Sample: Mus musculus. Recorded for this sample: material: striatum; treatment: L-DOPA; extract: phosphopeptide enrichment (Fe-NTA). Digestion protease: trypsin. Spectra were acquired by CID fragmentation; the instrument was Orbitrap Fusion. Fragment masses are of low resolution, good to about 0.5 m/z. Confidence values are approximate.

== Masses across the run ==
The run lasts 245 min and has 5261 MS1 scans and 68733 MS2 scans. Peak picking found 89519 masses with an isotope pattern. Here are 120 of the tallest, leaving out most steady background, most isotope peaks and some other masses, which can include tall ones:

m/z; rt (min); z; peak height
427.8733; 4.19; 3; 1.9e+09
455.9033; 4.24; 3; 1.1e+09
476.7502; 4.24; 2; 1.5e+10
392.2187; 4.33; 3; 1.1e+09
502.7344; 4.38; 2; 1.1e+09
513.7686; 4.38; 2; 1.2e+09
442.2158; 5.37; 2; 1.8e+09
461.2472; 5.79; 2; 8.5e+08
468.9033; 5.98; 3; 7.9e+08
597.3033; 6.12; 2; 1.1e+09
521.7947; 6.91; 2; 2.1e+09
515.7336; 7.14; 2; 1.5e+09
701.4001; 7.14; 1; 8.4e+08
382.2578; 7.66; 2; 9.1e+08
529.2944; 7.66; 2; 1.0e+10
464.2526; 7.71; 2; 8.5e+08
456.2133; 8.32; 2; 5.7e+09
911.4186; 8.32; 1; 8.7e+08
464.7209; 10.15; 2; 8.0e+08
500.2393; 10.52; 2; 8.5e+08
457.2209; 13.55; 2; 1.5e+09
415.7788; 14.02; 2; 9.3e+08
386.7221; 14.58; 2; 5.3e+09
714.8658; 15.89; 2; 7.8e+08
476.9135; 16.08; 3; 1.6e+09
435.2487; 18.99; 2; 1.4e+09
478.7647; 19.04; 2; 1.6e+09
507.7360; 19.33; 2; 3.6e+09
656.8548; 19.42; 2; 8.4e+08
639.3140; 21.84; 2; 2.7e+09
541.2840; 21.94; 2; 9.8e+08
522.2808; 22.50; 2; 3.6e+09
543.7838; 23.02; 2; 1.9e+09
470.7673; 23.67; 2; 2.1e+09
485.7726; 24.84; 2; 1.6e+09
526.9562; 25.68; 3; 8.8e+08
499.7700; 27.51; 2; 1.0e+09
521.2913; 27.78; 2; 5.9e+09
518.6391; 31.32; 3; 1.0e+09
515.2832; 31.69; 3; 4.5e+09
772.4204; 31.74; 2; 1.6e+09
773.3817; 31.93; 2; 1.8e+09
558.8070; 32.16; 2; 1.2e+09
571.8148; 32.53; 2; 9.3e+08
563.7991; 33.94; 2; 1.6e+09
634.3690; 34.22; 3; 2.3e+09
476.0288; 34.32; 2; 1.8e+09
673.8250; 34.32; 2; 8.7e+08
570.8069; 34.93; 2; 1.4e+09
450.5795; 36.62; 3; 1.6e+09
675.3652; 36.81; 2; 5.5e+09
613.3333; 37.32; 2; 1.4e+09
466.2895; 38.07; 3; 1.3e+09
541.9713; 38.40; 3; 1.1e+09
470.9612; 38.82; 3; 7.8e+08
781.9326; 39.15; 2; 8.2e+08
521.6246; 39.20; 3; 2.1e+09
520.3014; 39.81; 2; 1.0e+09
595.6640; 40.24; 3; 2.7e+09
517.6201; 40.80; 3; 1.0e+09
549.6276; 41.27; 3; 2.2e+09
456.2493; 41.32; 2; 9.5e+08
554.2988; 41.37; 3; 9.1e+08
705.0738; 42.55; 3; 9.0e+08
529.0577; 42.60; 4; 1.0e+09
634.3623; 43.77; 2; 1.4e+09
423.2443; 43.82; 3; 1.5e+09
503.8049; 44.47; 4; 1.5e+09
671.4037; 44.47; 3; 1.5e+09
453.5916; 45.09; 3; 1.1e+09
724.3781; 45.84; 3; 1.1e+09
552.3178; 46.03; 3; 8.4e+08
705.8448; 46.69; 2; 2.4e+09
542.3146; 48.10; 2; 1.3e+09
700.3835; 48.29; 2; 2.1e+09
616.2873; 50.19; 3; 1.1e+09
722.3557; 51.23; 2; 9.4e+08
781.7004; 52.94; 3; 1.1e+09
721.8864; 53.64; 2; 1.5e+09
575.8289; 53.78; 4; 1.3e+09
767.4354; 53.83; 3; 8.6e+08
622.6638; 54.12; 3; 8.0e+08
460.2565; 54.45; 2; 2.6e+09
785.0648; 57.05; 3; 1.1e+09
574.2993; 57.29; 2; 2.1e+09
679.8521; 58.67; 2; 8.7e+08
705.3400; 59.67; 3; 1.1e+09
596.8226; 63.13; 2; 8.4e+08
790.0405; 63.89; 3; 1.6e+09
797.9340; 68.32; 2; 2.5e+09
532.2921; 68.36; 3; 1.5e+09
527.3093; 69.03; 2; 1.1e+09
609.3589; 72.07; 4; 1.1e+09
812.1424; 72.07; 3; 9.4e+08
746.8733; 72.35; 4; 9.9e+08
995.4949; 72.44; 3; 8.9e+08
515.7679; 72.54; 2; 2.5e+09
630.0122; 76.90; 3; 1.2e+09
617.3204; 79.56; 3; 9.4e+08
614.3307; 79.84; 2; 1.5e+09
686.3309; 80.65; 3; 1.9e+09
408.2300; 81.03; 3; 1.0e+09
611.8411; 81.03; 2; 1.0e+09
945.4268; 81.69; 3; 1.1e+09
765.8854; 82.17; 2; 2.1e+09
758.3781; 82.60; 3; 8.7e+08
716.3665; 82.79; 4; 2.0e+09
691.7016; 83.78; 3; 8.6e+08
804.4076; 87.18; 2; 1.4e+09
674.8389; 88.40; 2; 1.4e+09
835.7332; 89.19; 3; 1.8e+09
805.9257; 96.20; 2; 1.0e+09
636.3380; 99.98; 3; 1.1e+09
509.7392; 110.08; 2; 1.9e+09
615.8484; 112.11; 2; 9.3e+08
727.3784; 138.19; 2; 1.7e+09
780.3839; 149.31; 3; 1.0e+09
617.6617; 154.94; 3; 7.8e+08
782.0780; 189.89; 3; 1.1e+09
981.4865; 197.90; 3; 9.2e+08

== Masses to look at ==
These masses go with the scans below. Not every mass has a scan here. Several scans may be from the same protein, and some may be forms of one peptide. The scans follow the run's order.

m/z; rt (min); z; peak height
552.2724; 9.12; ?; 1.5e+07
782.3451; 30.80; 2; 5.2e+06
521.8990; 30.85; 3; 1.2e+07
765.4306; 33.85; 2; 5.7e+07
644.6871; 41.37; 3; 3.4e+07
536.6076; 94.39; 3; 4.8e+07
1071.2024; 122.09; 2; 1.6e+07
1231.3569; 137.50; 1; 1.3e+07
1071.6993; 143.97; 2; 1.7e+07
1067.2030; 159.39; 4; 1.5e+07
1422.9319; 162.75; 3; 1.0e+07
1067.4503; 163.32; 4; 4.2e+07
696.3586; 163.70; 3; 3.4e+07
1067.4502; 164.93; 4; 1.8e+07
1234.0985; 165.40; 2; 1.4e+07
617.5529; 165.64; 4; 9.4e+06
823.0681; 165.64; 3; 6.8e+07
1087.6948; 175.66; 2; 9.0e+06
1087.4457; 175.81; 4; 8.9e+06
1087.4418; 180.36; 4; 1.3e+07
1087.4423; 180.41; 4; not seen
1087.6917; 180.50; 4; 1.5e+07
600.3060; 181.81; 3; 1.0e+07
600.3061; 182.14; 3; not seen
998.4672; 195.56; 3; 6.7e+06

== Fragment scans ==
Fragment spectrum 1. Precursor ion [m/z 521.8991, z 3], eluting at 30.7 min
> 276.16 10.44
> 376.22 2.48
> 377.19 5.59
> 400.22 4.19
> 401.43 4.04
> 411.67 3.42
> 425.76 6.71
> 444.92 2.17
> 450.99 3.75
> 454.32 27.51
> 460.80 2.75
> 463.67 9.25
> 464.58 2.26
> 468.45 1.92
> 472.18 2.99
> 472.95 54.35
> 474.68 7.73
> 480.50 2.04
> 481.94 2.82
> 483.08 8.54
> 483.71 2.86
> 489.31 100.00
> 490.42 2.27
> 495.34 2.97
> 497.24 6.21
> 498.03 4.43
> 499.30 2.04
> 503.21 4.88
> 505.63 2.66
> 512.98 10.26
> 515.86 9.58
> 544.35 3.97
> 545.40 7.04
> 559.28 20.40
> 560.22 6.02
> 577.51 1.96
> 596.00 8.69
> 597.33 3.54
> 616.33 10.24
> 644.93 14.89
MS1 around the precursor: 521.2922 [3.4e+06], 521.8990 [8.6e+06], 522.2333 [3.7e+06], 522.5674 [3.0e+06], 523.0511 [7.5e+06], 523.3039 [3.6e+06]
Possible sequences:
- [+229.1629]-EMS[+79.9663]PGHGPGETR	almost certain
Protein: Band 4.1-like protein 2 (Epb41l2, O70318)
Fragment assignments:
276.16	y2
559.28	y5
616.33	y6
377.19	y7++
644.93	b10++
425.76	b6-H3PO4++
596.00	b10-H3PO4++
454.32	y9++ or b7-H3PO4++
489.31	parent-H3PO4+++
515.86	parent-H2O+++
560.22	y5 iso1

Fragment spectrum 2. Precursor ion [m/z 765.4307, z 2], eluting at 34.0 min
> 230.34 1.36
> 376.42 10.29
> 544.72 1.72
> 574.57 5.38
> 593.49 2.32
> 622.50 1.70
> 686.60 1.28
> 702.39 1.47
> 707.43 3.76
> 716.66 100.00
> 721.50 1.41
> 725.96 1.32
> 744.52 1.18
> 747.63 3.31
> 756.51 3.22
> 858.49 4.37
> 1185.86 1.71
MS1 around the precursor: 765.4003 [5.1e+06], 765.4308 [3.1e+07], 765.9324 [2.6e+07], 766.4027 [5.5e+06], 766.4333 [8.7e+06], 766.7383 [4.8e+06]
Possible sequences:
- [+229.1629]-DSK[+229.1629]S[+79.9663]PTK[+229.1629]	less likely
- [+229.1629]-DS[+79.9663]K[+229.1629]SPTK[+229.1629]	less likely
The fragments leave the site open.
Protein: Band 4.1-like protein 2 (Epb41l2, O70318), if the peptide is right
Fragment assignments for the first candidate:
376.42	y1
574.57	y3
593.49	y6++
858.49	b4-H3PO4
716.66	parent-H3PO4++
756.51	parent-H2O++

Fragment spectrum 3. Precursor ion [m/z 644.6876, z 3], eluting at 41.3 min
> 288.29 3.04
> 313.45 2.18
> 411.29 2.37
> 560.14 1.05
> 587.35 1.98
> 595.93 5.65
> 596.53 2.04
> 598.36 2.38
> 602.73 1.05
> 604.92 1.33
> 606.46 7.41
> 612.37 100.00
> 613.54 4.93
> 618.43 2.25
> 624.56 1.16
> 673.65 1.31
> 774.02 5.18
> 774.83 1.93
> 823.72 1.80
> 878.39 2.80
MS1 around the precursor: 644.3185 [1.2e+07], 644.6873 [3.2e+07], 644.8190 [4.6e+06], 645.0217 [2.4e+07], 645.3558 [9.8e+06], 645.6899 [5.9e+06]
Possible sequences:
- [+229.1629]-K[+229.1629]PPPGGAS[+79.9663]REELR	highly likely
Protein: Muscarinic acetylcholine receptor M4 (Chrm4, P32211)
Fragment assignments:
288.29	y2
587.35	b1
878.39	b4
774.02	b11-H3PO4++
612.37	parent-H3PO4+++

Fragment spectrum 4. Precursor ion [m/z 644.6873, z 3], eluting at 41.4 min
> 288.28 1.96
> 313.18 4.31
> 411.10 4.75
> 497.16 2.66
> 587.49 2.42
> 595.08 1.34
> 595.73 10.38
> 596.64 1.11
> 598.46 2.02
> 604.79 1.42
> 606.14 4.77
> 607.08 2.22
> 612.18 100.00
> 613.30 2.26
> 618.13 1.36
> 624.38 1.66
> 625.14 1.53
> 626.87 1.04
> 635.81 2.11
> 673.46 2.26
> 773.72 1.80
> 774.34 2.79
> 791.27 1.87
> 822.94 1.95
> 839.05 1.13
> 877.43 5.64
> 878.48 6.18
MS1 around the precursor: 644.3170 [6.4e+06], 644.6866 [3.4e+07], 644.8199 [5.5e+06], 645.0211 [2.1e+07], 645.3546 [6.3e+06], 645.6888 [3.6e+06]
Possible sequences:
- [+229.1629]-K[+229.1629]PPPGGAS[+79.9663]REELR	highly likely
Protein: Muscarinic acetylcholine receptor M4 (Chrm4, P32211)
Fragment assignments:
673.46	y12++
587.49	b1
878.48	b4
497.16	b6++
774.34	b11-H3PO4++
612.18	parent-H3PO4+++

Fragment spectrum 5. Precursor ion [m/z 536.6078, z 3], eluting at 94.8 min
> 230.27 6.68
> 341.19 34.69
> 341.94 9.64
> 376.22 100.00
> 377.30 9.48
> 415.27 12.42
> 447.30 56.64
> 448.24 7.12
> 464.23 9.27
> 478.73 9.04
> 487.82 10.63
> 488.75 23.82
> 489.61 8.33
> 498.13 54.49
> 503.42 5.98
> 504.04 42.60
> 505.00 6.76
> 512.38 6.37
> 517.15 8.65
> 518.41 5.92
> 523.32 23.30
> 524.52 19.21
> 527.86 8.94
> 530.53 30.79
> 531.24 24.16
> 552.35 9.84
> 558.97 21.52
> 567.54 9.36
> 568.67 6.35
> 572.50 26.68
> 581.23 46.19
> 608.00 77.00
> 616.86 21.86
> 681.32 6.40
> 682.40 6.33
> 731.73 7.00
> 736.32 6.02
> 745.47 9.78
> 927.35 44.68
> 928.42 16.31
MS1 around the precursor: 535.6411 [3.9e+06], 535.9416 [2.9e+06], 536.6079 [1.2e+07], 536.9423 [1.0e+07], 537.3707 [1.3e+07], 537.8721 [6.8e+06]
Possible sequences:
- [+229.1629]-ISNS[+79.9663]SEFSAK[+229.1629]	about even
- [+229.1629]-IS[+79.9663]NSSEFSAK[+229.1629]	less likely
- [+229.1629]-ISNSS[+79.9663]EFSAK[+229.1629]	less likely
The fragments leave the site open.
Protein: Pleckstrin and Sec7 domain containing 3 (Psd3, Q8C0E9)
Fragment assignments for the first candidate:
376.22	y1
447.30	y2
681.32	y4
341.19	y4++
927.35	b6
464.23	b6++
581.23	b8++
616.86	b9++
415.27	b6-H3PO4++
488.75	b7-H3PO4++
572.50	b8-H2O++
608.00	b9-H2O++
504.04	parent-H3PO4+++
530.53	parent-H2O+++
377.30	y1 iso1
448.24	y2 iso1
928.42	b6 iso1

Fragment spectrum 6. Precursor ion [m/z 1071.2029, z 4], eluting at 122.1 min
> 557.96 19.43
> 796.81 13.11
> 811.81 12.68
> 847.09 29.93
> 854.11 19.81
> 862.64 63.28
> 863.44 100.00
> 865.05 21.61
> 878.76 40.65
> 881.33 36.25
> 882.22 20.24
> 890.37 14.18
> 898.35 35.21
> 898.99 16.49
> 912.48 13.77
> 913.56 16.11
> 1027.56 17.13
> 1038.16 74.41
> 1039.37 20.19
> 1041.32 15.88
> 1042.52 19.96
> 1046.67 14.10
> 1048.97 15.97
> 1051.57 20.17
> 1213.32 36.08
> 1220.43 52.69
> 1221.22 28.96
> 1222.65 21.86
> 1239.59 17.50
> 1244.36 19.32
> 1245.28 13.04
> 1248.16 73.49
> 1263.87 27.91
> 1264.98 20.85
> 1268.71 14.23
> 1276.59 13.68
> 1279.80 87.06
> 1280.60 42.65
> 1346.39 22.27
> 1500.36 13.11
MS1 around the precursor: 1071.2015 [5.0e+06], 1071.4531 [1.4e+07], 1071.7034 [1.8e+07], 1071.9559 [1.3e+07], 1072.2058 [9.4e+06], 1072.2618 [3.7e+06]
Possible sequences:
- [+229.1629]-AASGITNQM[+15.9949]SIDELS[+79.9663]PC[+57.0215]EEEAPSSPAEDEHNQNGNLD	less likely
- [+229.1629]-AASGITNQM[+15.9949]SIDELSPC[+57.0215]EEEAPSS[+79.9663]PAEDEHNQNGNLD	less likely
- [+229.1629]-AASGITNQM[+15.9949]S[+79.9663]IDELSPC[+57.0215]EEEAPSSPAEDEHNQNGNLD	less likely
- [+229.1629]-AAS[+79.9663]GITNQM[+15.9949]SIDELSPC[+57.0215]EEEAPSSPAEDEHNQNGNLD	less likely
The fragments leave the site open.
Protein: Dual specificity calcium/calmodulin-dependent 3',5'-cyclic nucleotide phosphodiesterase 1B (Pde1b, Q01065), if the peptide is right
Fragment assignments for the first candidate:
862.64	y16++
898.35	y17++
1220.43	y22++
1244.36	b20++
1279.80	b22-H3PO4++ or b21++
1046.67	parent-H3PO4++++

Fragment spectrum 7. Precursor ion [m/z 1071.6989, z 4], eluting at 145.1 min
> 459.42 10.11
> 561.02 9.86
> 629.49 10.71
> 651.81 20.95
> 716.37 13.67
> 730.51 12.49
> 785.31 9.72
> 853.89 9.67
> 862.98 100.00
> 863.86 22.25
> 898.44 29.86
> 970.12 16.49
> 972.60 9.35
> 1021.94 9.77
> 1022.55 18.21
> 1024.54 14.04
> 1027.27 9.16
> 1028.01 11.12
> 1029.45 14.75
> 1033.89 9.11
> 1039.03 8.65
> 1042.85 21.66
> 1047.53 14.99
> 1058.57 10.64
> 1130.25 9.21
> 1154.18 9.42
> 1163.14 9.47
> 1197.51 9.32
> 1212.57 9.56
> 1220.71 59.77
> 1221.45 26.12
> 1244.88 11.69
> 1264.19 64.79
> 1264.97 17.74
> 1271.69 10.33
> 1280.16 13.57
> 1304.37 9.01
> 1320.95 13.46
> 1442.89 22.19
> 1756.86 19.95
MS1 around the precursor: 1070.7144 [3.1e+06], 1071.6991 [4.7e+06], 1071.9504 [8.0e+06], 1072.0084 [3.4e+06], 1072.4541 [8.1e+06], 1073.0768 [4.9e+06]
Possible sequences:
- [+229.1629]-AASGITNQM[+15.9949]S[+79.9663]IDELSPC[+57.0215]EEEAPSSPAEDEHNQN[+0.9840]GNLD at M+1	about even
- [+229.1629]-AASGITNQM[+15.9949]S[+79.9663]IDELSPC[+57.0215]EEEAPSSPAEDEHN[+0.9840]QNGNLD at M+1	less likely
- [+229.1629]-AASGITNQM[+15.9949]S[+79.9663]IDELSPC[+57.0215]EEEAPSSPAEDEHNQNGN[+0.9840]LD at M+1	less likely
Protein: Dual specificity calcium/calmodulin-dependent 3',5'-cyclic nucleotide phosphodiesterase 1B (Pde1b, Q01065)
Fragment assignments for the first candidate:
862.98	y16++
898.44	y17++
1220.71	y22++
1264.19	y23++
1320.95	y24++
1442.89	y26++
459.42	b3
629.49	b5
730.51	b6
972.60	b8
1756.86	b14
1244.88	b20++
1024.54	y9-NH3
1163.14	y21-H2O++

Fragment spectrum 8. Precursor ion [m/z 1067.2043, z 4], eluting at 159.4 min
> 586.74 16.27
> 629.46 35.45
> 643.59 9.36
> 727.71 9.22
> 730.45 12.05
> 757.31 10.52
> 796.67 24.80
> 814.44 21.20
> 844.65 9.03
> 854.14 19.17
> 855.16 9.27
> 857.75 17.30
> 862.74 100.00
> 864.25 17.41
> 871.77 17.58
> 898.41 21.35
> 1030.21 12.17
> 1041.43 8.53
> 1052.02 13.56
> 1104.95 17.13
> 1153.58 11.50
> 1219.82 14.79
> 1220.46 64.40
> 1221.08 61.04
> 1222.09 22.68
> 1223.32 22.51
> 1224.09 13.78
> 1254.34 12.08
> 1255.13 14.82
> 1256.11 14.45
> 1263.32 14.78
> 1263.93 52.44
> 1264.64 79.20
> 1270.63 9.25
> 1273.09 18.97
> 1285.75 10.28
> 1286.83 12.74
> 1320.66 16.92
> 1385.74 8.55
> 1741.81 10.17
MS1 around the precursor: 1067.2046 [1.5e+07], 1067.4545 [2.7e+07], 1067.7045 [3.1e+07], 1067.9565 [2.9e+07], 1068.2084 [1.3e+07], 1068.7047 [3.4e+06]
Possible sequences:
- [+229.1629]-AASGITNQMS[+79.9663]IDELSPC[+57.0215]EEEAPSSPAEDEHNQNGNLD	less likely
- [+229.1629]-AASGITNQMSIDELS[+79.9663]PC[+57.0215]EEEAPSSPAEDEHNQNGNLD	less likely
The fragments leave the site open.
Protein: Dual specificity calcium/calmodulin-dependent 3',5'-cyclic nucleotide phosphodiesterase 1B (Pde1b, Q01065), if the peptide is right
Fragment assignments for the first candidate:
862.74	y16++
1220.46	y22++
1263.93	y23++
629.46	b5
730.45	b6
844.65	b7
1270.63	b10
757.31	y7-NH3
1285.75	b11-H3PO4

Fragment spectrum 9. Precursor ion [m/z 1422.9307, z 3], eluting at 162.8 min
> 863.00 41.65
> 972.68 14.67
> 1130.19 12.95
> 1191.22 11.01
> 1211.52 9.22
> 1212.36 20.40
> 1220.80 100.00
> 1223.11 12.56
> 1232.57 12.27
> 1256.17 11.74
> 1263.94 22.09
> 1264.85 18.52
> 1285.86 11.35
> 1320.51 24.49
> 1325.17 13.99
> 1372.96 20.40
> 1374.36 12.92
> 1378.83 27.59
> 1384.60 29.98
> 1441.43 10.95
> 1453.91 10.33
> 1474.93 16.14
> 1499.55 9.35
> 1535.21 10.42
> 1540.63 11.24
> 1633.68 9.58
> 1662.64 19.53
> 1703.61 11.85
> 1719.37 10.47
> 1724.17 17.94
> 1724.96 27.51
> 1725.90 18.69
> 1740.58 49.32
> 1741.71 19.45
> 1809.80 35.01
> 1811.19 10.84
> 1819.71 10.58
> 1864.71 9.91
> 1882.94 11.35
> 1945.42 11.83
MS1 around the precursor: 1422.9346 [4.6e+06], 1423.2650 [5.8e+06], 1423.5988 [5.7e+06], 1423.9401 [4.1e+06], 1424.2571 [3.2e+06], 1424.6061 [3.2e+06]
Possible sequences:
- [+229.1629]-AASGIT[+79.9663]NQMSIDELSPC[+57.0215]EEEAPSSPAEDEHNQN[+0.9840]GNLD	about even
- [+229.1629]-AASGIT[+79.9663]NQMSIDELSPC[+57.0215]EEEAPSSPAEDEHNQNGN[+0.9840]LD	less likely
- [+229.1629]-AASGIT[+79.9663]NQMSIDELSPC[+57.0215]EEEAPSSPAEDEHN[+0.9840]QNGNLD	less likely
Protein: Dual specificity calcium/calmodulin-dependent 3',5'-cyclic nucleotide phosphodiesterase 1B (Pde1b, Q01065), if the peptide is right
Fragment assignments for the first candidate:
1540.63	y14
863.00	y16++
1220.80	y22++
1263.94	y23++
1499.55	y27++
1819.71	y32++
1740.58	b14
1211.52	y22-H2O++
1809.80	b15-H2O
1223.11	b21-H3PO4++
1320.51	y24++ or b22++
1741.71	b14 iso1

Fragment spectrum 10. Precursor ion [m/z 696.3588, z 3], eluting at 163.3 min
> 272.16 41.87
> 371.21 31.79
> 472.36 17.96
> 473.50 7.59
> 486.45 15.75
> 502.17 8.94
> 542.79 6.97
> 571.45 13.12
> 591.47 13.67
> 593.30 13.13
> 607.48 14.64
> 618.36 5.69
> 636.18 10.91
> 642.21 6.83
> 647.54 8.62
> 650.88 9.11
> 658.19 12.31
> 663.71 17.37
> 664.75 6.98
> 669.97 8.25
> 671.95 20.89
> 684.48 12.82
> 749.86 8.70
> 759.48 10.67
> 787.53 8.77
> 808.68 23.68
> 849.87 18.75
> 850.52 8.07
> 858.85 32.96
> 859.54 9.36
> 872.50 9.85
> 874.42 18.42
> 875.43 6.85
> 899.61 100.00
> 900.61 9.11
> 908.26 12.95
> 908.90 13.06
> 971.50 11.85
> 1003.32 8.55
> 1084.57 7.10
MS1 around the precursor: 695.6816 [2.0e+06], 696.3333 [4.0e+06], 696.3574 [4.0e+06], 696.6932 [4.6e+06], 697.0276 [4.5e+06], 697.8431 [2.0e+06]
Possible sequences:
- [+229.1629]-ITFT[+79.9663]PSSGISSEVTVPR	more likely than not
- [+229.1629]-ITFTPS[+79.9663]SGISSEVTVPR	less likely
- [+229.1629]-ITFTPSS[+79.9663]GISSEVTVPR	less likely
The fragments leave the site open.
Protein: Tenascin-R (Tnr, Q8BYI9)
Fragment assignments for the first candidate:
272.16	y2
371.21	y3
472.36	y4
571.45	y5
787.53	y7
874.42	y8
658.19	y13++
591.47	b3
607.48	b9++
650.88	b10++
808.68	b13++
858.85	b14++
908.90	b15++
502.17	b8-H3PO4++
749.86	b12-H2O++
899.61	b15-H2O++
908.26	b16-H3PO4++
663.71	parent-H3PO4+++
473.50	y4 iso1
875.43	y8 iso1

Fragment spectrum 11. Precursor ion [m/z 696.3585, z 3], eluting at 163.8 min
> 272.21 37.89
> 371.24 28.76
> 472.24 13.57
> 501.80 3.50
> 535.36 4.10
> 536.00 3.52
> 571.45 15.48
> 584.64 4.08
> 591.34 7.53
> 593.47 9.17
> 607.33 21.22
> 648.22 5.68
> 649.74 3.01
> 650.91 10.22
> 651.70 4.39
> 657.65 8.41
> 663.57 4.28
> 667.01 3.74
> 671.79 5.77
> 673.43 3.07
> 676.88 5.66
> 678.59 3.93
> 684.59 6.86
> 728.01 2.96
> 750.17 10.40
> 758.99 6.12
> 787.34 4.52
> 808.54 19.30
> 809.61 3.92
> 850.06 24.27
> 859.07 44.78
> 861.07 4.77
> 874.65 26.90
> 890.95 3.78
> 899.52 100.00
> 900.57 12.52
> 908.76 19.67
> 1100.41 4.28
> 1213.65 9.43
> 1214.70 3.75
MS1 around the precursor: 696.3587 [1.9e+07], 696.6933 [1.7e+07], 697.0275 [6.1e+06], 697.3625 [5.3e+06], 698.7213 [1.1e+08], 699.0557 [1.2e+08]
Possible sequences:
- [+229.1629]-ITFTPSS[+79.9663]GISSEVTVPR	less likely
- [+229.1629]-ITFTPS[+79.9663]SGISSEVTVPR	less likely
- [+229.1629]-ITFT[+79.9663]PSSGISSEVTVPR	less likely
The fragments leave the site open.
Protein: Tenascin-R (Tnr, Q8BYI9)
Fragment assignments for the first candidate:
272.21	y2
371.24	y3
472.24	y4
571.45	y5
787.34	y7
874.65	y8
591.34	b3
1100.41	b8
1213.65	b9
607.33	b9++
650.91	b10++
758.99	b12++
808.54	b13++
859.07	b14++
908.76	b15++
501.80	b8-H3PO4++
750.17	b12-H2O++
850.06	b14-H2O++
899.52	b15-H2O++
1214.70	b9 iso1

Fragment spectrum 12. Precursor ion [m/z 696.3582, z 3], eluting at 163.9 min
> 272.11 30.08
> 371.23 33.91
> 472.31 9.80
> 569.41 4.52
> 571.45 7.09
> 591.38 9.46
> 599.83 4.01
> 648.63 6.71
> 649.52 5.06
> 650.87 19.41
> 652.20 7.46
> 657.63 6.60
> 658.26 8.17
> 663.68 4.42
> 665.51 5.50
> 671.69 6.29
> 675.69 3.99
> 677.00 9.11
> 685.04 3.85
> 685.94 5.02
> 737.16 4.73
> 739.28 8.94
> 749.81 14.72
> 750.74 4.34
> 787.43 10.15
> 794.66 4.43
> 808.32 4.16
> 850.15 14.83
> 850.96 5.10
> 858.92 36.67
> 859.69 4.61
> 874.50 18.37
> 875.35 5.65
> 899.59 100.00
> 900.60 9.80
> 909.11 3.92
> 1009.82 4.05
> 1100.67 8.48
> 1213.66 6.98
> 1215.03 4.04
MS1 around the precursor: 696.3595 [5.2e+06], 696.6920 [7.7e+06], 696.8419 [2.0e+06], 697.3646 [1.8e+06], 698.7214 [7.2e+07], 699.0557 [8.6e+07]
Possible sequences:
- [+229.1629]-ITFT[+79.9663]PSSGISSEVTVPR	more likely than not
- [+229.1629]-ITFTPSS[+79.9663]GISSEVTVPR	less likely
- [+229.1629]-ITFTPS[+79.9663]SGISSEVTVPR	less likely
The fragments leave the site open.
Protein: Tenascin-R (Tnr, Q8BYI9)
Fragment assignments for the first candidate:
272.11	y2
371.23	y3
472.31	y4
571.45	y5
787.43	y7
874.50	y8
658.26	y13++
591.38	b3
1100.67	b8
1213.66	b9
650.87	b10++
808.32	b13++
858.92	b14++
749.81	b12-H2O++
850.15	b14-H2O++
899.59	b15-H2O++
875.35	y8 iso1

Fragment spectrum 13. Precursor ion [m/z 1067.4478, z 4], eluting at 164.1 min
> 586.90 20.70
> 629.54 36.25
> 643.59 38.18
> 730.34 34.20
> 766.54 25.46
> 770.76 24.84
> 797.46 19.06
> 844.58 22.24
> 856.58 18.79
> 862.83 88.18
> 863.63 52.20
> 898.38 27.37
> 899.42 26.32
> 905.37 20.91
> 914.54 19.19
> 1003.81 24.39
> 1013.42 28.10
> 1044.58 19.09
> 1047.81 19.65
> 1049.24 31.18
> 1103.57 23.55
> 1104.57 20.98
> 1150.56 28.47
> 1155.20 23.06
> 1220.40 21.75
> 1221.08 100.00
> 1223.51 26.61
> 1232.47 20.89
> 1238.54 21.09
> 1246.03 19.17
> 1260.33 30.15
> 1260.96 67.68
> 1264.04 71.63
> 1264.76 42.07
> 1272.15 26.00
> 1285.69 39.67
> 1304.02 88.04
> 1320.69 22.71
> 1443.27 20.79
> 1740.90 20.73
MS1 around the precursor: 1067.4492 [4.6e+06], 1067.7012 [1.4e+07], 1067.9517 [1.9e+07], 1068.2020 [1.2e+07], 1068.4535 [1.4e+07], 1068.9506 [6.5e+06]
Possible sequences:
- [+229.1629]-AASGITNQMSIDELS[+79.9663]PC[+57.0215]EEEAPSSPAEDEHNQN[+0.9840]GNLD	about even
- [+229.1629]-AASGITNQMSIDELS[+79.9663]PC[+57.0215]EEEAPSSPAEDEHN[+0.9840]QNGNLD	less likely
- [+229.1629]-AASGITNQMSIDELS[+79.9663]PC[+57.0215]EEEAPSSPAEDEHNQNGN[+0.9840]LD	less likely
Protein: Dual specificity calcium/calmodulin-dependent 3',5'-cyclic nucleotide phosphodiesterase 1B (Pde1b, Q01065)
Fragment assignments for the first candidate:
1285.69	y11
643.59	y11++
898.38	y17++
1220.40	y22++
1304.02	y23++
629.54	b5
730.34	b6
844.58	b7
1103.57	b9
1320.69	b22++
1223.51	b21-H3PO4++

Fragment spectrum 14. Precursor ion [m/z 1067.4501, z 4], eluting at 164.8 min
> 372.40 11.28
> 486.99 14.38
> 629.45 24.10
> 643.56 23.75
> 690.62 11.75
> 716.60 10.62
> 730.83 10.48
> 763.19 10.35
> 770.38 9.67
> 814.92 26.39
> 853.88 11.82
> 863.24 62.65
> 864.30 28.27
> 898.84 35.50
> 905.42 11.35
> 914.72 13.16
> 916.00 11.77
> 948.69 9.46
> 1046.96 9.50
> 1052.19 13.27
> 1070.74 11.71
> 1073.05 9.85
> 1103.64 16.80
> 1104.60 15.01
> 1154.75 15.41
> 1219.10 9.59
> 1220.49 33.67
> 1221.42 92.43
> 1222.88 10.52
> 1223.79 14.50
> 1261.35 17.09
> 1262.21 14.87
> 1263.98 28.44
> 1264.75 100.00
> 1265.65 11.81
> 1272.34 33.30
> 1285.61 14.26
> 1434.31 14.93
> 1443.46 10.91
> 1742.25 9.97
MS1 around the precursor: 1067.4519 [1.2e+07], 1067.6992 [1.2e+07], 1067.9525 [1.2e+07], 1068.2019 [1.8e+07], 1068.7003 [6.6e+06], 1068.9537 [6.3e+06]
Possible sequences:
- [+229.1629]-AASGITNQMSIDELSPC[+57.0215]EEEAPS[+79.9663]SPAEDEHNQN[+0.9840]GNLD	less likely
- [+229.1629]-AASGITNQMSIDELS[+79.9663]PC[+57.0215]EEEAPSSPAEDEHNQNGNLD at M+1	less likely
- [+229.1629]-AASGITN[+0.9840]QMSIDELSPC[+57.0215]EEEAPS[+79.9663]SPAEDEHNQNGNLD	less likely
Protein: Dual specificity calcium/calmodulin-dependent 3',5'-cyclic nucleotide phosphodiesterase 1B (Pde1b, Q01065), if the peptide is right
Fragment assignments for the first candidate:
1285.61	y11
372.40	b2
629.45	b5
486.99	b8++
1103.64	b9
853.88	y16-H3PO4++

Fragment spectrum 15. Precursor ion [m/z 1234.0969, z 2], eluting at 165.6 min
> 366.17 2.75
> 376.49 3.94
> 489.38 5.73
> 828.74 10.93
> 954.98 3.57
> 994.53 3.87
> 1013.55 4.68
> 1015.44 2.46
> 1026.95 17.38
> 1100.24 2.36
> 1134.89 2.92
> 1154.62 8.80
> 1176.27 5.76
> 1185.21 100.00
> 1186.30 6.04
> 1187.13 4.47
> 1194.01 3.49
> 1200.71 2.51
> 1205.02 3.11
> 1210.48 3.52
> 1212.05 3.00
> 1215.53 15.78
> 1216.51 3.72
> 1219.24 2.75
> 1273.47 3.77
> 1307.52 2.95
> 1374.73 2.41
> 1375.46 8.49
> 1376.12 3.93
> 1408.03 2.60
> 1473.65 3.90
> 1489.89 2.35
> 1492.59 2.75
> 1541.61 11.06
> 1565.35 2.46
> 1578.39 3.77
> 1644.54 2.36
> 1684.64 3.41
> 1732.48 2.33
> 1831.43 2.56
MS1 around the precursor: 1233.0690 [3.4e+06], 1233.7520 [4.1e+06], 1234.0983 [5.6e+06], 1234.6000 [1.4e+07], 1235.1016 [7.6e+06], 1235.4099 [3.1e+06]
Possible sequences:
- [+229.1629]-SPPEMLESDC[+57.0215]PS[+79.9663]PLELK[+229.1629]	almost certain
Protein: Dual specificity calcium/calmodulin-dependent 3',5'-cyclic nucleotide phosphodiesterase 1B (Pde1b, Q01065)
Fragment assignments:
376.49	y1
489.38	y2
828.74	y5
1013.55	b7
1215.53	b9
1375.46	b10
994.53	y7-H3PO4
1154.62	y8-H3PO4
1026.95	y16-H3PO4++
1541.61	b12-H3PO4
1185.21	parent-H3PO4++
1216.51	b9 iso1

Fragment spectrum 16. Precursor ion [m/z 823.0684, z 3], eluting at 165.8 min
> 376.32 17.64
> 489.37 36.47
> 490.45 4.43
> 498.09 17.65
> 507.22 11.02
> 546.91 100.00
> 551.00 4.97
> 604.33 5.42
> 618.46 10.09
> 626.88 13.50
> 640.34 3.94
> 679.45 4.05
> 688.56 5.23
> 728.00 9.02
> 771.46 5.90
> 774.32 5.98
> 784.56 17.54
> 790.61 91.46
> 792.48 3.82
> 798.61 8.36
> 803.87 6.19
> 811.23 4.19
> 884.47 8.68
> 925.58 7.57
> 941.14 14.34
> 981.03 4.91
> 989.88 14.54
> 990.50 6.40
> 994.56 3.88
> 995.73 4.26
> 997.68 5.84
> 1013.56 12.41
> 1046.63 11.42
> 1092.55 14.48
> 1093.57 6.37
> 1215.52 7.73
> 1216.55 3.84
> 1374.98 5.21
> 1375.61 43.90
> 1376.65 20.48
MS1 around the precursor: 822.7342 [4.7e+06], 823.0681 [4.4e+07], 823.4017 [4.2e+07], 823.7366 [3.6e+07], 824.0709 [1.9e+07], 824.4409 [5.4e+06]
Same neutral mass as scan 15, at another charge and at about the same time. Recurring here: that scan's b7, b9, b10, y1 and y2.
Possible sequences:
- [+229.1629]-SPPEMLESDC[+57.0215]PS[+79.9663]PLELK[+229.1629]	almost certain
Protein: Dual specificity calcium/calmodulin-dependent 3',5'-cyclic nucleotide phosphodiesterase 1B (Pde1b, Q01065)
Fragment assignments:
376.32	y1
489.37	y2
618.46	y3
1092.55	y7
546.91	y7++
626.88	y8++
792.48	y11++
640.34	b4
884.47	b6
1013.56	b7
507.22	b7++
551.00	b8++
1215.52	b9
1375.61	b10
688.56	b10++
925.58	b14++
989.88	b15++
1046.63	b16++
994.56	y7-H3PO4
941.14	b15-H3PO4++
981.03	b15-H2O++
997.68	b16-H3PO4++
498.09	y7-H3PO4++ or y6++
728.00	y10++ or b11-H2O++
790.61	parent-H3PO4+++
490.45	y2 iso1
1093.57	y7 iso1
1216.55	b9 iso1
1376.65	b10 iso1

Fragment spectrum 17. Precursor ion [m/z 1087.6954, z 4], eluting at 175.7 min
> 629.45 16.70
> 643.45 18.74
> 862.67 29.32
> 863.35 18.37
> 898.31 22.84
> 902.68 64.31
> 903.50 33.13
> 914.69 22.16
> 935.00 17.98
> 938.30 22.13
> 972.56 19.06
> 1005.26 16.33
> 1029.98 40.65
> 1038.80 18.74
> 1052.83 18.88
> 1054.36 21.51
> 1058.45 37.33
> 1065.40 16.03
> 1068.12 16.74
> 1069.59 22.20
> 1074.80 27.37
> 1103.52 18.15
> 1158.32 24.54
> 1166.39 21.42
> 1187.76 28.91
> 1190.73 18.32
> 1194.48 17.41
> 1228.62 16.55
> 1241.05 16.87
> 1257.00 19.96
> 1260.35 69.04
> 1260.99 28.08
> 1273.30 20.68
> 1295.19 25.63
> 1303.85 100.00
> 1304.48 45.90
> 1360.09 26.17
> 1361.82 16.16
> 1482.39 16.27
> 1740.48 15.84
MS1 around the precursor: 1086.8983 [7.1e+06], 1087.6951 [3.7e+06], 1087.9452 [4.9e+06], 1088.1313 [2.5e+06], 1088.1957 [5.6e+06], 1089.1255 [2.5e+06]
Possible sequences:
- [+229.1629]-AASGITNQMSIDELS[+79.9663]PC[+57.0215]EEEAPSS[+79.9663]PAEDEHNQNGNLD at M+2	less likely
- [+229.1629]-AASGITNQMS[+79.9663]IDELSPC[+57.0215]EEEAPSS[+79.9663]PAEDEHNQN[+0.9840]GNLD at M+1	less likely
- [+229.1629]-AASGITNQMS[+79.9663]IDELSPC[+57.0215]EEEAPSS[+79.9663]PAEDEHNQNGNLD at M+2	less likely
Protein: Dual specificity calcium/calmodulin-dependent 3',5'-cyclic nucleotide phosphodiesterase 1B (Pde1b, Q01065), if the peptide is right
Fragment assignments for the first candidate:
902.68	y16++
1260.35	y22++
629.45	b5
972.56	b8
1103.52	b9
1190.73	b10
1303.85	b11
1058.45	b18-H3PO4++
1187.76	b20-H3PO4++

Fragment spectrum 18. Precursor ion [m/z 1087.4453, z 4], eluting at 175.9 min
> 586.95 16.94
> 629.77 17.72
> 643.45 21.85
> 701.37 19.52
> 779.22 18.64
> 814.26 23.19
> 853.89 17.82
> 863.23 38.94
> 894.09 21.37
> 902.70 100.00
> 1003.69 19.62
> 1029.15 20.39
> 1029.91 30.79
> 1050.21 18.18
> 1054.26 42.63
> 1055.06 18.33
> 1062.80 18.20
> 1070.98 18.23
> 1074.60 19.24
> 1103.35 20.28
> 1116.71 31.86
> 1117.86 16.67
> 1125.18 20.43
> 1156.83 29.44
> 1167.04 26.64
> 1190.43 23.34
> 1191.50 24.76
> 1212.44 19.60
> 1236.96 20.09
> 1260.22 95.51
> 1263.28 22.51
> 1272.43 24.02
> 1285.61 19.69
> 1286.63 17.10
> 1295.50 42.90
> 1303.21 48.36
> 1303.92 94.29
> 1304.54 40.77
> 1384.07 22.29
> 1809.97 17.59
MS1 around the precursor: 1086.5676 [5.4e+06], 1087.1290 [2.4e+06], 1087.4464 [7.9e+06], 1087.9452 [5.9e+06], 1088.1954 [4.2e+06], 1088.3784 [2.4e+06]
Possible sequences:
- [+229.1629]-AASGITNQMSIDELS[+79.9663]PC[+57.0215]EEEAPSS[+79.9663]PAEDEHNQNGNLD at M+1	less likely
- [+229.1629]-AASGITNQMS[+79.9663]IDELSPC[+57.0215]EEEAPSS[+79.9663]PAEDEHNQNGNLD at M+1	less likely
- [+229.1629]-AASGIT[+79.9663]NQMSIDELSPC[+57.0215]EEEAPSS[+79.9663]PAEDEHNQNGNLD at M+1	less likely
- [+229.1629]-AAS[+79.9663]GITNQMSIDELSPC[+57.0215]EEEAPSS[+79.9663]PAEDEHNQNGNLD at M+1	less likely
The fragments leave the site open.
Protein: Dual specificity calcium/calmodulin-dependent 3',5'-cyclic nucleotide phosphodiesterase 1B (Pde1b, Q01065), if the peptide is right
Fragment assignments for the first candidate:
853.89	y15++
902.70	y16++
1260.22	y22++
1103.35	b9
1190.43	b10
1236.96	b20++
1272.43	b21++
1285.61	b11-H2O
1062.80	parent-H3PO4++++
1286.63	b11-H2O iso1

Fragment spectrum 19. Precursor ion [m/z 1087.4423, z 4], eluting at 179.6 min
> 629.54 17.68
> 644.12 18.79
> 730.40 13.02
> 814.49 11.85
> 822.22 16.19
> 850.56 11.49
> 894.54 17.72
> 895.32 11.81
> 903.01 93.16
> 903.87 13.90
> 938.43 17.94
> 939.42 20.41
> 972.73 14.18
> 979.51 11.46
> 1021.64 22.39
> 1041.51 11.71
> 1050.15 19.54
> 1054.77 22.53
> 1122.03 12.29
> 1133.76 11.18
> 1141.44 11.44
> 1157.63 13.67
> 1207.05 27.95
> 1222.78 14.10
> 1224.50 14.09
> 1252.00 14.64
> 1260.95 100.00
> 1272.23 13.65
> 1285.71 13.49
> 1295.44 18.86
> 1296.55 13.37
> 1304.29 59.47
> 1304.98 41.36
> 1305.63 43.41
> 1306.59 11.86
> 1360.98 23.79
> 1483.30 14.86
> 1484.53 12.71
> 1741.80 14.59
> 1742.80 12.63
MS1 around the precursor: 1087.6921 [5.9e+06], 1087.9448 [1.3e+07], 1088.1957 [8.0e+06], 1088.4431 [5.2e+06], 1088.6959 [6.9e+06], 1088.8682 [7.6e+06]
Possible sequences:
- [+229.1629]-AASGITNQMS[+79.9663]IDELS[+79.9663]PC[+57.0215]EEEAPSSPAEDEHNQN[+0.9840]GNLD	about even
- [+229.1629]-AASGITNQMS[+79.9663]IDELS[+79.9663]PC[+57.0215]EEEAPSSPAEDEHNQNGN[+0.9840]LD	less likely
- [+229.1629]-AASGITNQMS[+79.9663]IDELS[+79.9663]PC[+57.0215]EEEAPSSPAEDEHN[+0.9840]QNGNLD	less likely
Protein: Dual specificity calcium/calmodulin-dependent 3',5'-cyclic nucleotide phosphodiesterase 1B (Pde1b, Q01065), if the peptide is right
Fragment assignments for the first candidate:
1041.51	y9
1304.29	y23++
629.54	b5
730.40	b6
972.73	b8
814.49	y15++ or b13++
1285.71	b11-H3PO4 or y11
1360.98	y24++ or b22++

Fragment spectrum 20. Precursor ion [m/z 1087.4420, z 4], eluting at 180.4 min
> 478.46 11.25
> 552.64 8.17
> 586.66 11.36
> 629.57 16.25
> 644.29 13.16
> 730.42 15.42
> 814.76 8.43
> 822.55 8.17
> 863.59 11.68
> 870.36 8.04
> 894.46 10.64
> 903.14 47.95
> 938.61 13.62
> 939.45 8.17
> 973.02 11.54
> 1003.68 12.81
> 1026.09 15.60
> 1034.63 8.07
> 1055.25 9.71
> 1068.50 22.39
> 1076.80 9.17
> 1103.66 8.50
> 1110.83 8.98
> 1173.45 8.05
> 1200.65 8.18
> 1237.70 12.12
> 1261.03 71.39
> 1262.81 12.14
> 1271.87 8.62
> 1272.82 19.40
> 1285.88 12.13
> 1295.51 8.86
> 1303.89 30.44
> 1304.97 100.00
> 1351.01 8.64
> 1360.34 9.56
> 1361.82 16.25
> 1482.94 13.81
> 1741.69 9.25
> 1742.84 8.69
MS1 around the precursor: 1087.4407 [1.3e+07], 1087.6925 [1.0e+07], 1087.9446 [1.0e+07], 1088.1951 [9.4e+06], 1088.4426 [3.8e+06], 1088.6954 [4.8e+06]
Possible sequences:
- [+229.1629]-AASGITNQMS[+79.9663]IDELSPC[+57.0215]EEEAPSS[+79.9663]PAEDEHNQN[+0.9840]GNLD	about even
- [+229.1629]-AASGITNQMS[+79.9663]IDELSPC[+57.0215]EEEAPSS[+79.9663]PAEDEHNQNGN[+0.9840]LD	less likely
- [+229.1629]-AASGITNQMS[+79.9663]IDELSPC[+57.0215]EEEAPSS[+79.9663]PAEDEHN[+0.9840]QNGNLD	less likely
Protein: Dual specificity calcium/calmodulin-dependent 3',5'-cyclic nucleotide phosphodiesterase 1B (Pde1b, Q01065), if the peptide is right
Fragment assignments for the first candidate:
903.14	y16++
938.61	y17++
1303.89	y23++
629.57	b5
730.42	b6
1103.66	b9
552.64	b9++
814.76	b13++
1271.87	b22-H3PO4++
1285.88	b11-H3PO4 or y11
1482.94	y26++ or b26-H3PO4++

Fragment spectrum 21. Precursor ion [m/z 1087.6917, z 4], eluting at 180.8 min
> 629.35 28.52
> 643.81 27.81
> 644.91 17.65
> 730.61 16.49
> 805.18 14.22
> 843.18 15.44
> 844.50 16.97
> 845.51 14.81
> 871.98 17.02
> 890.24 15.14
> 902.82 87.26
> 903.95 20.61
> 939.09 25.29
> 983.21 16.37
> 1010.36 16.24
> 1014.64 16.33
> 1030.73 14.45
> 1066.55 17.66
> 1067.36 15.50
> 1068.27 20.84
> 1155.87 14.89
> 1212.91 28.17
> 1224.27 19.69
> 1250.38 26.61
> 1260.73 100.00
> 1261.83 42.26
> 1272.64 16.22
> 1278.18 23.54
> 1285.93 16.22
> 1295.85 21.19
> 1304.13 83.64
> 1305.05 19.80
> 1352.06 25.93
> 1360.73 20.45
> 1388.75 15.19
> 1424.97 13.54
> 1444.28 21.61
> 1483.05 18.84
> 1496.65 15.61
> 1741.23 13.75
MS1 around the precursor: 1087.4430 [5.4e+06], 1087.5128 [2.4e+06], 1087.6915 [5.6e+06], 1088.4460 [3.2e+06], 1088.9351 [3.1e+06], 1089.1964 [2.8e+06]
Possible sequences:
- [+229.1629]-AASGITNQMSIDELS[+79.9663]PC[+57.0215]EEEAPS[+79.9663]SPAEDEHNQN[+0.9840]GNLD at M+1	about even
- [+229.1629]-AASGITNQMSIDELS[+79.9663]PC[+57.0215]EEEAPS[+79.9663]SPAEDEHN[+0.9840]QNGNLD at M+1	less likely
- [+229.1629]-AASGITNQMSIDELS[+79.9663]PC[+57.0215]EEEAPS[+79.9663]SPAEDEHNQNGN[+0.9840]LD at M+1	less likely
- [+229.1629]-AASGITN[+0.9840]QMSIDELS[+79.9663]PC[+57.0215]EEEAPS[+79.9663]SPAEDEHNQNGNLD at M+1	less likely
Protein: Dual specificity calcium/calmodulin-dependent 3',5'-cyclic nucleotide phosphodiesterase 1B (Pde1b, Q01065), if the peptide is right
Fragment assignments for the first candidate:
902.82	y16++
1260.73	y22++
629.35	b5
730.61	b6
844.50	b7
1483.05	b26-H3PO4++

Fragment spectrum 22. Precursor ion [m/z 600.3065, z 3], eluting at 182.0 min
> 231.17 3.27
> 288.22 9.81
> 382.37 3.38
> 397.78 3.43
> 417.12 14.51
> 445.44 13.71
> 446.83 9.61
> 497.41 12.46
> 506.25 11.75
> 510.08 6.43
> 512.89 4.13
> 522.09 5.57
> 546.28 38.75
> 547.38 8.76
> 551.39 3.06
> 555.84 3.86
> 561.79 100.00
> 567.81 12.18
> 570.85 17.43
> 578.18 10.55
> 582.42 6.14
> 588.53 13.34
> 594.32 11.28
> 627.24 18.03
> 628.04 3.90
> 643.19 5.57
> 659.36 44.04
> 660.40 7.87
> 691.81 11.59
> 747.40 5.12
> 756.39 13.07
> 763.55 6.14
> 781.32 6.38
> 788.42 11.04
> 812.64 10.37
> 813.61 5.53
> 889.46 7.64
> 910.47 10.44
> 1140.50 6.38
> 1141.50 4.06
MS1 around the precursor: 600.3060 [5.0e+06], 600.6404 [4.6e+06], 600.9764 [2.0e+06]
Possible sequences:
- [+229.1629]-GLS[+79.9663]LTETELEELR	more likely than not
- [+229.1629]-GLSLT[+79.9663]ETELEELR	less likely
The fragments leave the site open.
Protein: Coiled-coil domain-containing protein 136 (Ccdc136, Q3TVA9)
Fragment assignments for the first candidate:
288.22	y2
417.12	y3
546.28	y4
659.36	y5
788.42	y6
889.46	y7
445.44	y7++
781.32	b5
910.47	b6
506.25	b7++
1140.50	b8
570.85	b8++
627.24	b9++
756.39	b11++
551.39	y9-H2O++
582.42	b4-H3PO4
446.83	b6-H2O++
497.41	b7-H2O++
561.79	b8-H2O++
578.18	b9-H3PO4++
747.40	b11-H2O++
567.81	parent-H3PO4+++
594.32	parent-H2O+++
547.38	y4 iso1
660.40	y5 iso1
1141.50	b8 iso1

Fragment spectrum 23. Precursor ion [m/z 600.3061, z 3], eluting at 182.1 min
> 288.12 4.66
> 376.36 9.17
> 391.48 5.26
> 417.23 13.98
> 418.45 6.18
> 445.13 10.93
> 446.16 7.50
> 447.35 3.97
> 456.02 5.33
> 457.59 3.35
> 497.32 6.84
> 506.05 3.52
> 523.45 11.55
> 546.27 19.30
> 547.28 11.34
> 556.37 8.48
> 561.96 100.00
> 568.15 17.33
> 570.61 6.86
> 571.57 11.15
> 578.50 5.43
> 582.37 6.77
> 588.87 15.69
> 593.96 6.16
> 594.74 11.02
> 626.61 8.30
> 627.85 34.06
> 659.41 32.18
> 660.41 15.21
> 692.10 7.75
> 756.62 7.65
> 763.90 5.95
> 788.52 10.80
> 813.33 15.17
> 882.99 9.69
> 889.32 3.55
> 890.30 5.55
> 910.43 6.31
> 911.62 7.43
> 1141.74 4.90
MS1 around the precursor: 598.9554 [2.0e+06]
Possible sequences:
- [+229.1629]-GLS[+79.9663]LTETELEELR	more likely than not
- [+229.1629]-GLSLT[+79.9663]ETELEELR	less likely
The fragments leave the site open.
Protein: Coiled-coil domain-containing protein 136 (Ccdc136, Q3TVA9)
Fragment assignments for the first candidate:
288.12	y2
417.23	y3
546.27	y4
659.41	y5
788.52	y6
889.32	y7
445.13	y7++
910.43	b6
456.02	b6++
813.33	b12++
582.37	b4-H3PO4
457.59	b7-H3PO4++
497.32	b7-H2O++
561.96	b8-H2O++
578.50	b9-H3PO4++
763.90	b12-H3PO4++
568.15	parent-H3PO4+++
594.74	parent-H2O+++
660.41	y5 iso1

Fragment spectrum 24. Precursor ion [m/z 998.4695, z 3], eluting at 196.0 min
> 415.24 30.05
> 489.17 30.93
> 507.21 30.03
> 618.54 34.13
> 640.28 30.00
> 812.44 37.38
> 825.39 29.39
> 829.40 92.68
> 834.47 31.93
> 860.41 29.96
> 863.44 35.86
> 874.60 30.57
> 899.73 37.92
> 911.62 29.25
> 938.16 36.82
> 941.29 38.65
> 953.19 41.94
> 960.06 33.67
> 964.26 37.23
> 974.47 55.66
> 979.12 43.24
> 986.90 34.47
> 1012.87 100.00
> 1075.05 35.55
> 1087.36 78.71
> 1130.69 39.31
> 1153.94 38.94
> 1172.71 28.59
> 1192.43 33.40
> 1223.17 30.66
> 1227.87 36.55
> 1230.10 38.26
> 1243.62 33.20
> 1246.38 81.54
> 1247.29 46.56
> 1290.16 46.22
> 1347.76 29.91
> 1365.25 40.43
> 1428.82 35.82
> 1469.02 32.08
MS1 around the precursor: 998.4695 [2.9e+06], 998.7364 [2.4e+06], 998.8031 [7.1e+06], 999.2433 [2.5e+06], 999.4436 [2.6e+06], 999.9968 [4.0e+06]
Possible sequences:
- [+42.0106]-MELS[+79.9663]PRSPPEMLESDC[+57.0215]PSPLELK[+229.1629]	about even
- [+42.0106]-MELSPRS[+79.9663]PPEMLESDC[+57.0215]PSPLELK[+229.1629]	less likely
The fragments leave the site open.
Protein: Dual specificity calcium/calmodulin-dependent 3',5'-cyclic nucleotide phosphodiesterase 1B (Pde1b, Q01065)
Fragment assignments for the first candidate:
618.54	y3
1012.87	y7
1172.71	y8
874.60	y13++
860.41	y20+++
911.62	b15++
825.39	b7-H3PO4

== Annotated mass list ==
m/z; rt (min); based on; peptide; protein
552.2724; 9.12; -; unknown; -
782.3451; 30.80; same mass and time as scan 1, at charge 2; [+229.1629]-EMS[+79.9663]PGHGPGETR; Epb41l2
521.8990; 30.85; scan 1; [+229.1629]-EMS[+79.9663]PGHGPGETR; Epb41l2
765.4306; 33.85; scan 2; [+229.1629]-DSK[+229.1629]S[+79.9663]PTK[+229.1629] (only a guess); Epb41l2, if the peptide is right
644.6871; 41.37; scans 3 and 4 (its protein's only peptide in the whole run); [+229.1629]-K[+229.1629]PPPGGAS[+79.9663]REELR; Chrm4 (rests on one peptide)
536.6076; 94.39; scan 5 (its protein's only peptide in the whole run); [+229.1629]-ISNS[+79.9663]SEFSAK[+229.1629] (site uncertain); Psd3 (rests on one peptide)
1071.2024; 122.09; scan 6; [+229.1629]-AASGITNQM[+15.9949]SIDELS[+79.9663]PC[+57.0215]EEEAPSSPAEDEHNQNGNLD (only a guess); Pde1b, if the peptide is right
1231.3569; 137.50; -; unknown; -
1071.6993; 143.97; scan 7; [+229.1629]-AASGITNQM[+15.9949]S[+79.9663]IDELSPC[+57.0215]EEEAPSSPAEDEHNQN[+0.9840]GNLD at M+1 (uncertain); Pde1b
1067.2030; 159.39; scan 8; [+229.1629]-AASGITNQMS[+79.9663]IDELSPC[+57.0215]EEEAPSSPAEDEHNQNGNLD (only a guess); Pde1b, if the peptide is right
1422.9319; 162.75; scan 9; [+229.1629]-AASGIT[+79.9663]NQMSIDELSPC[+57.0215]EEEAPSSPAEDEHNQN[+0.9840]GNLD (uncertain); Pde1b, if the peptide is right
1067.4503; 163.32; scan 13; [+229.1629]-AASGITNQMSIDELS[+79.9663]PC[+57.0215]EEEAPSSPAEDEHNQN[+0.9840]GNLD (uncertain); Pde1b
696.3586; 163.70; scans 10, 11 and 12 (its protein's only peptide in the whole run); [+229.1629]-ITFT[+79.9663]PSSGISSEVTVPR (site uncertain); Tnr (rests on one peptide)
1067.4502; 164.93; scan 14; [+229.1629]-AASGITNQMSIDELSPC[+57.0215]EEEAPS[+79.9663]SPAEDEHNQN[+0.9840]GNLD (only a guess); Pde1b, if the peptide is right
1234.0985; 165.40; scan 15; [+229.1629]-SPPEMLESDC[+57.0215]PS[+79.9663]PLELK[+229.1629]; Pde1b
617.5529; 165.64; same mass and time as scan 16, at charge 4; [+229.1629]-SPPEMLESDC[+57.0215]PS[+79.9663]PLELK[+229.1629]; Pde1b
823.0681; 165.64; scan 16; [+229.1629]-SPPEMLESDC[+57.0215]PS[+79.9663]PLELK[+229.1629]; Pde1b
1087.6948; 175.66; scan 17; [+229.1629]-AASGITNQMSIDELS[+79.9663]PC[+57.0215]EEEAPSS[+79.9663]PAEDEHNQNGNLD at M+2 (only a guess); Pde1b, if the peptide is right
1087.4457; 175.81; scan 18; [+229.1629]-AASGITNQMSIDELS[+79.9663]PC[+57.0215]EEEAPSS[+79.9663]PAEDEHNQNGNLD at M+1 (only a guess); Pde1b, if the peptide is right
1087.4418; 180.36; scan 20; [+229.1629]-AASGITNQMS[+79.9663]IDELSPC[+57.0215]EEEAPSS[+79.9663]PAEDEHNQN[+0.9840]GNLD (uncertain); Pde1b, if the peptide is right
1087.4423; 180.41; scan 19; [+229.1629]-AASGITNQMS[+79.9663]IDELS[+79.9663]PC[+57.0215]EEEAPSSPAEDEHNQN[+0.9840]GNLD (only a guess); Pde1b, if the peptide is right
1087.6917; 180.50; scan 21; [+229.1629]-AASGITNQMSIDELS[+79.9663]PC[+57.0215]EEEAPS[+79.9663]SPAEDEHNQN[+0.9840]GNLD at M+1 (only a guess); Pde1b, if the peptide is right
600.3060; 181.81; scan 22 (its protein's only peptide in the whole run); [+229.1629]-GLS[+79.9663]LTETELEELR (site uncertain); Ccdc136 (rests on one peptide)
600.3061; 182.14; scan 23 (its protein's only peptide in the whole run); [+229.1629]-GLS[+79.9663]LTETELEELR (site uncertain); Ccdc136 (rests on one peptide)
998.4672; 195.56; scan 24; [+42.0106]-MELS[+79.9663]PRSPPEMLESDC[+57.0215]PSPLELK[+229.1629] (site uncertain); Pde1b

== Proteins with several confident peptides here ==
- Scans 7, 13, 15, 16 and 24: 3 peptides of Dual specificity calcium/calmodulin-dependent 3',5'-cyclic nucleotide phosphodiesterase 1B (Pde1b, Q01065). These scans cover residues 1-23 and 499-535 of its 535 residues. Scans 6, 8, 9, 14, 17, 18, 19, 20 and 21 may belong here too.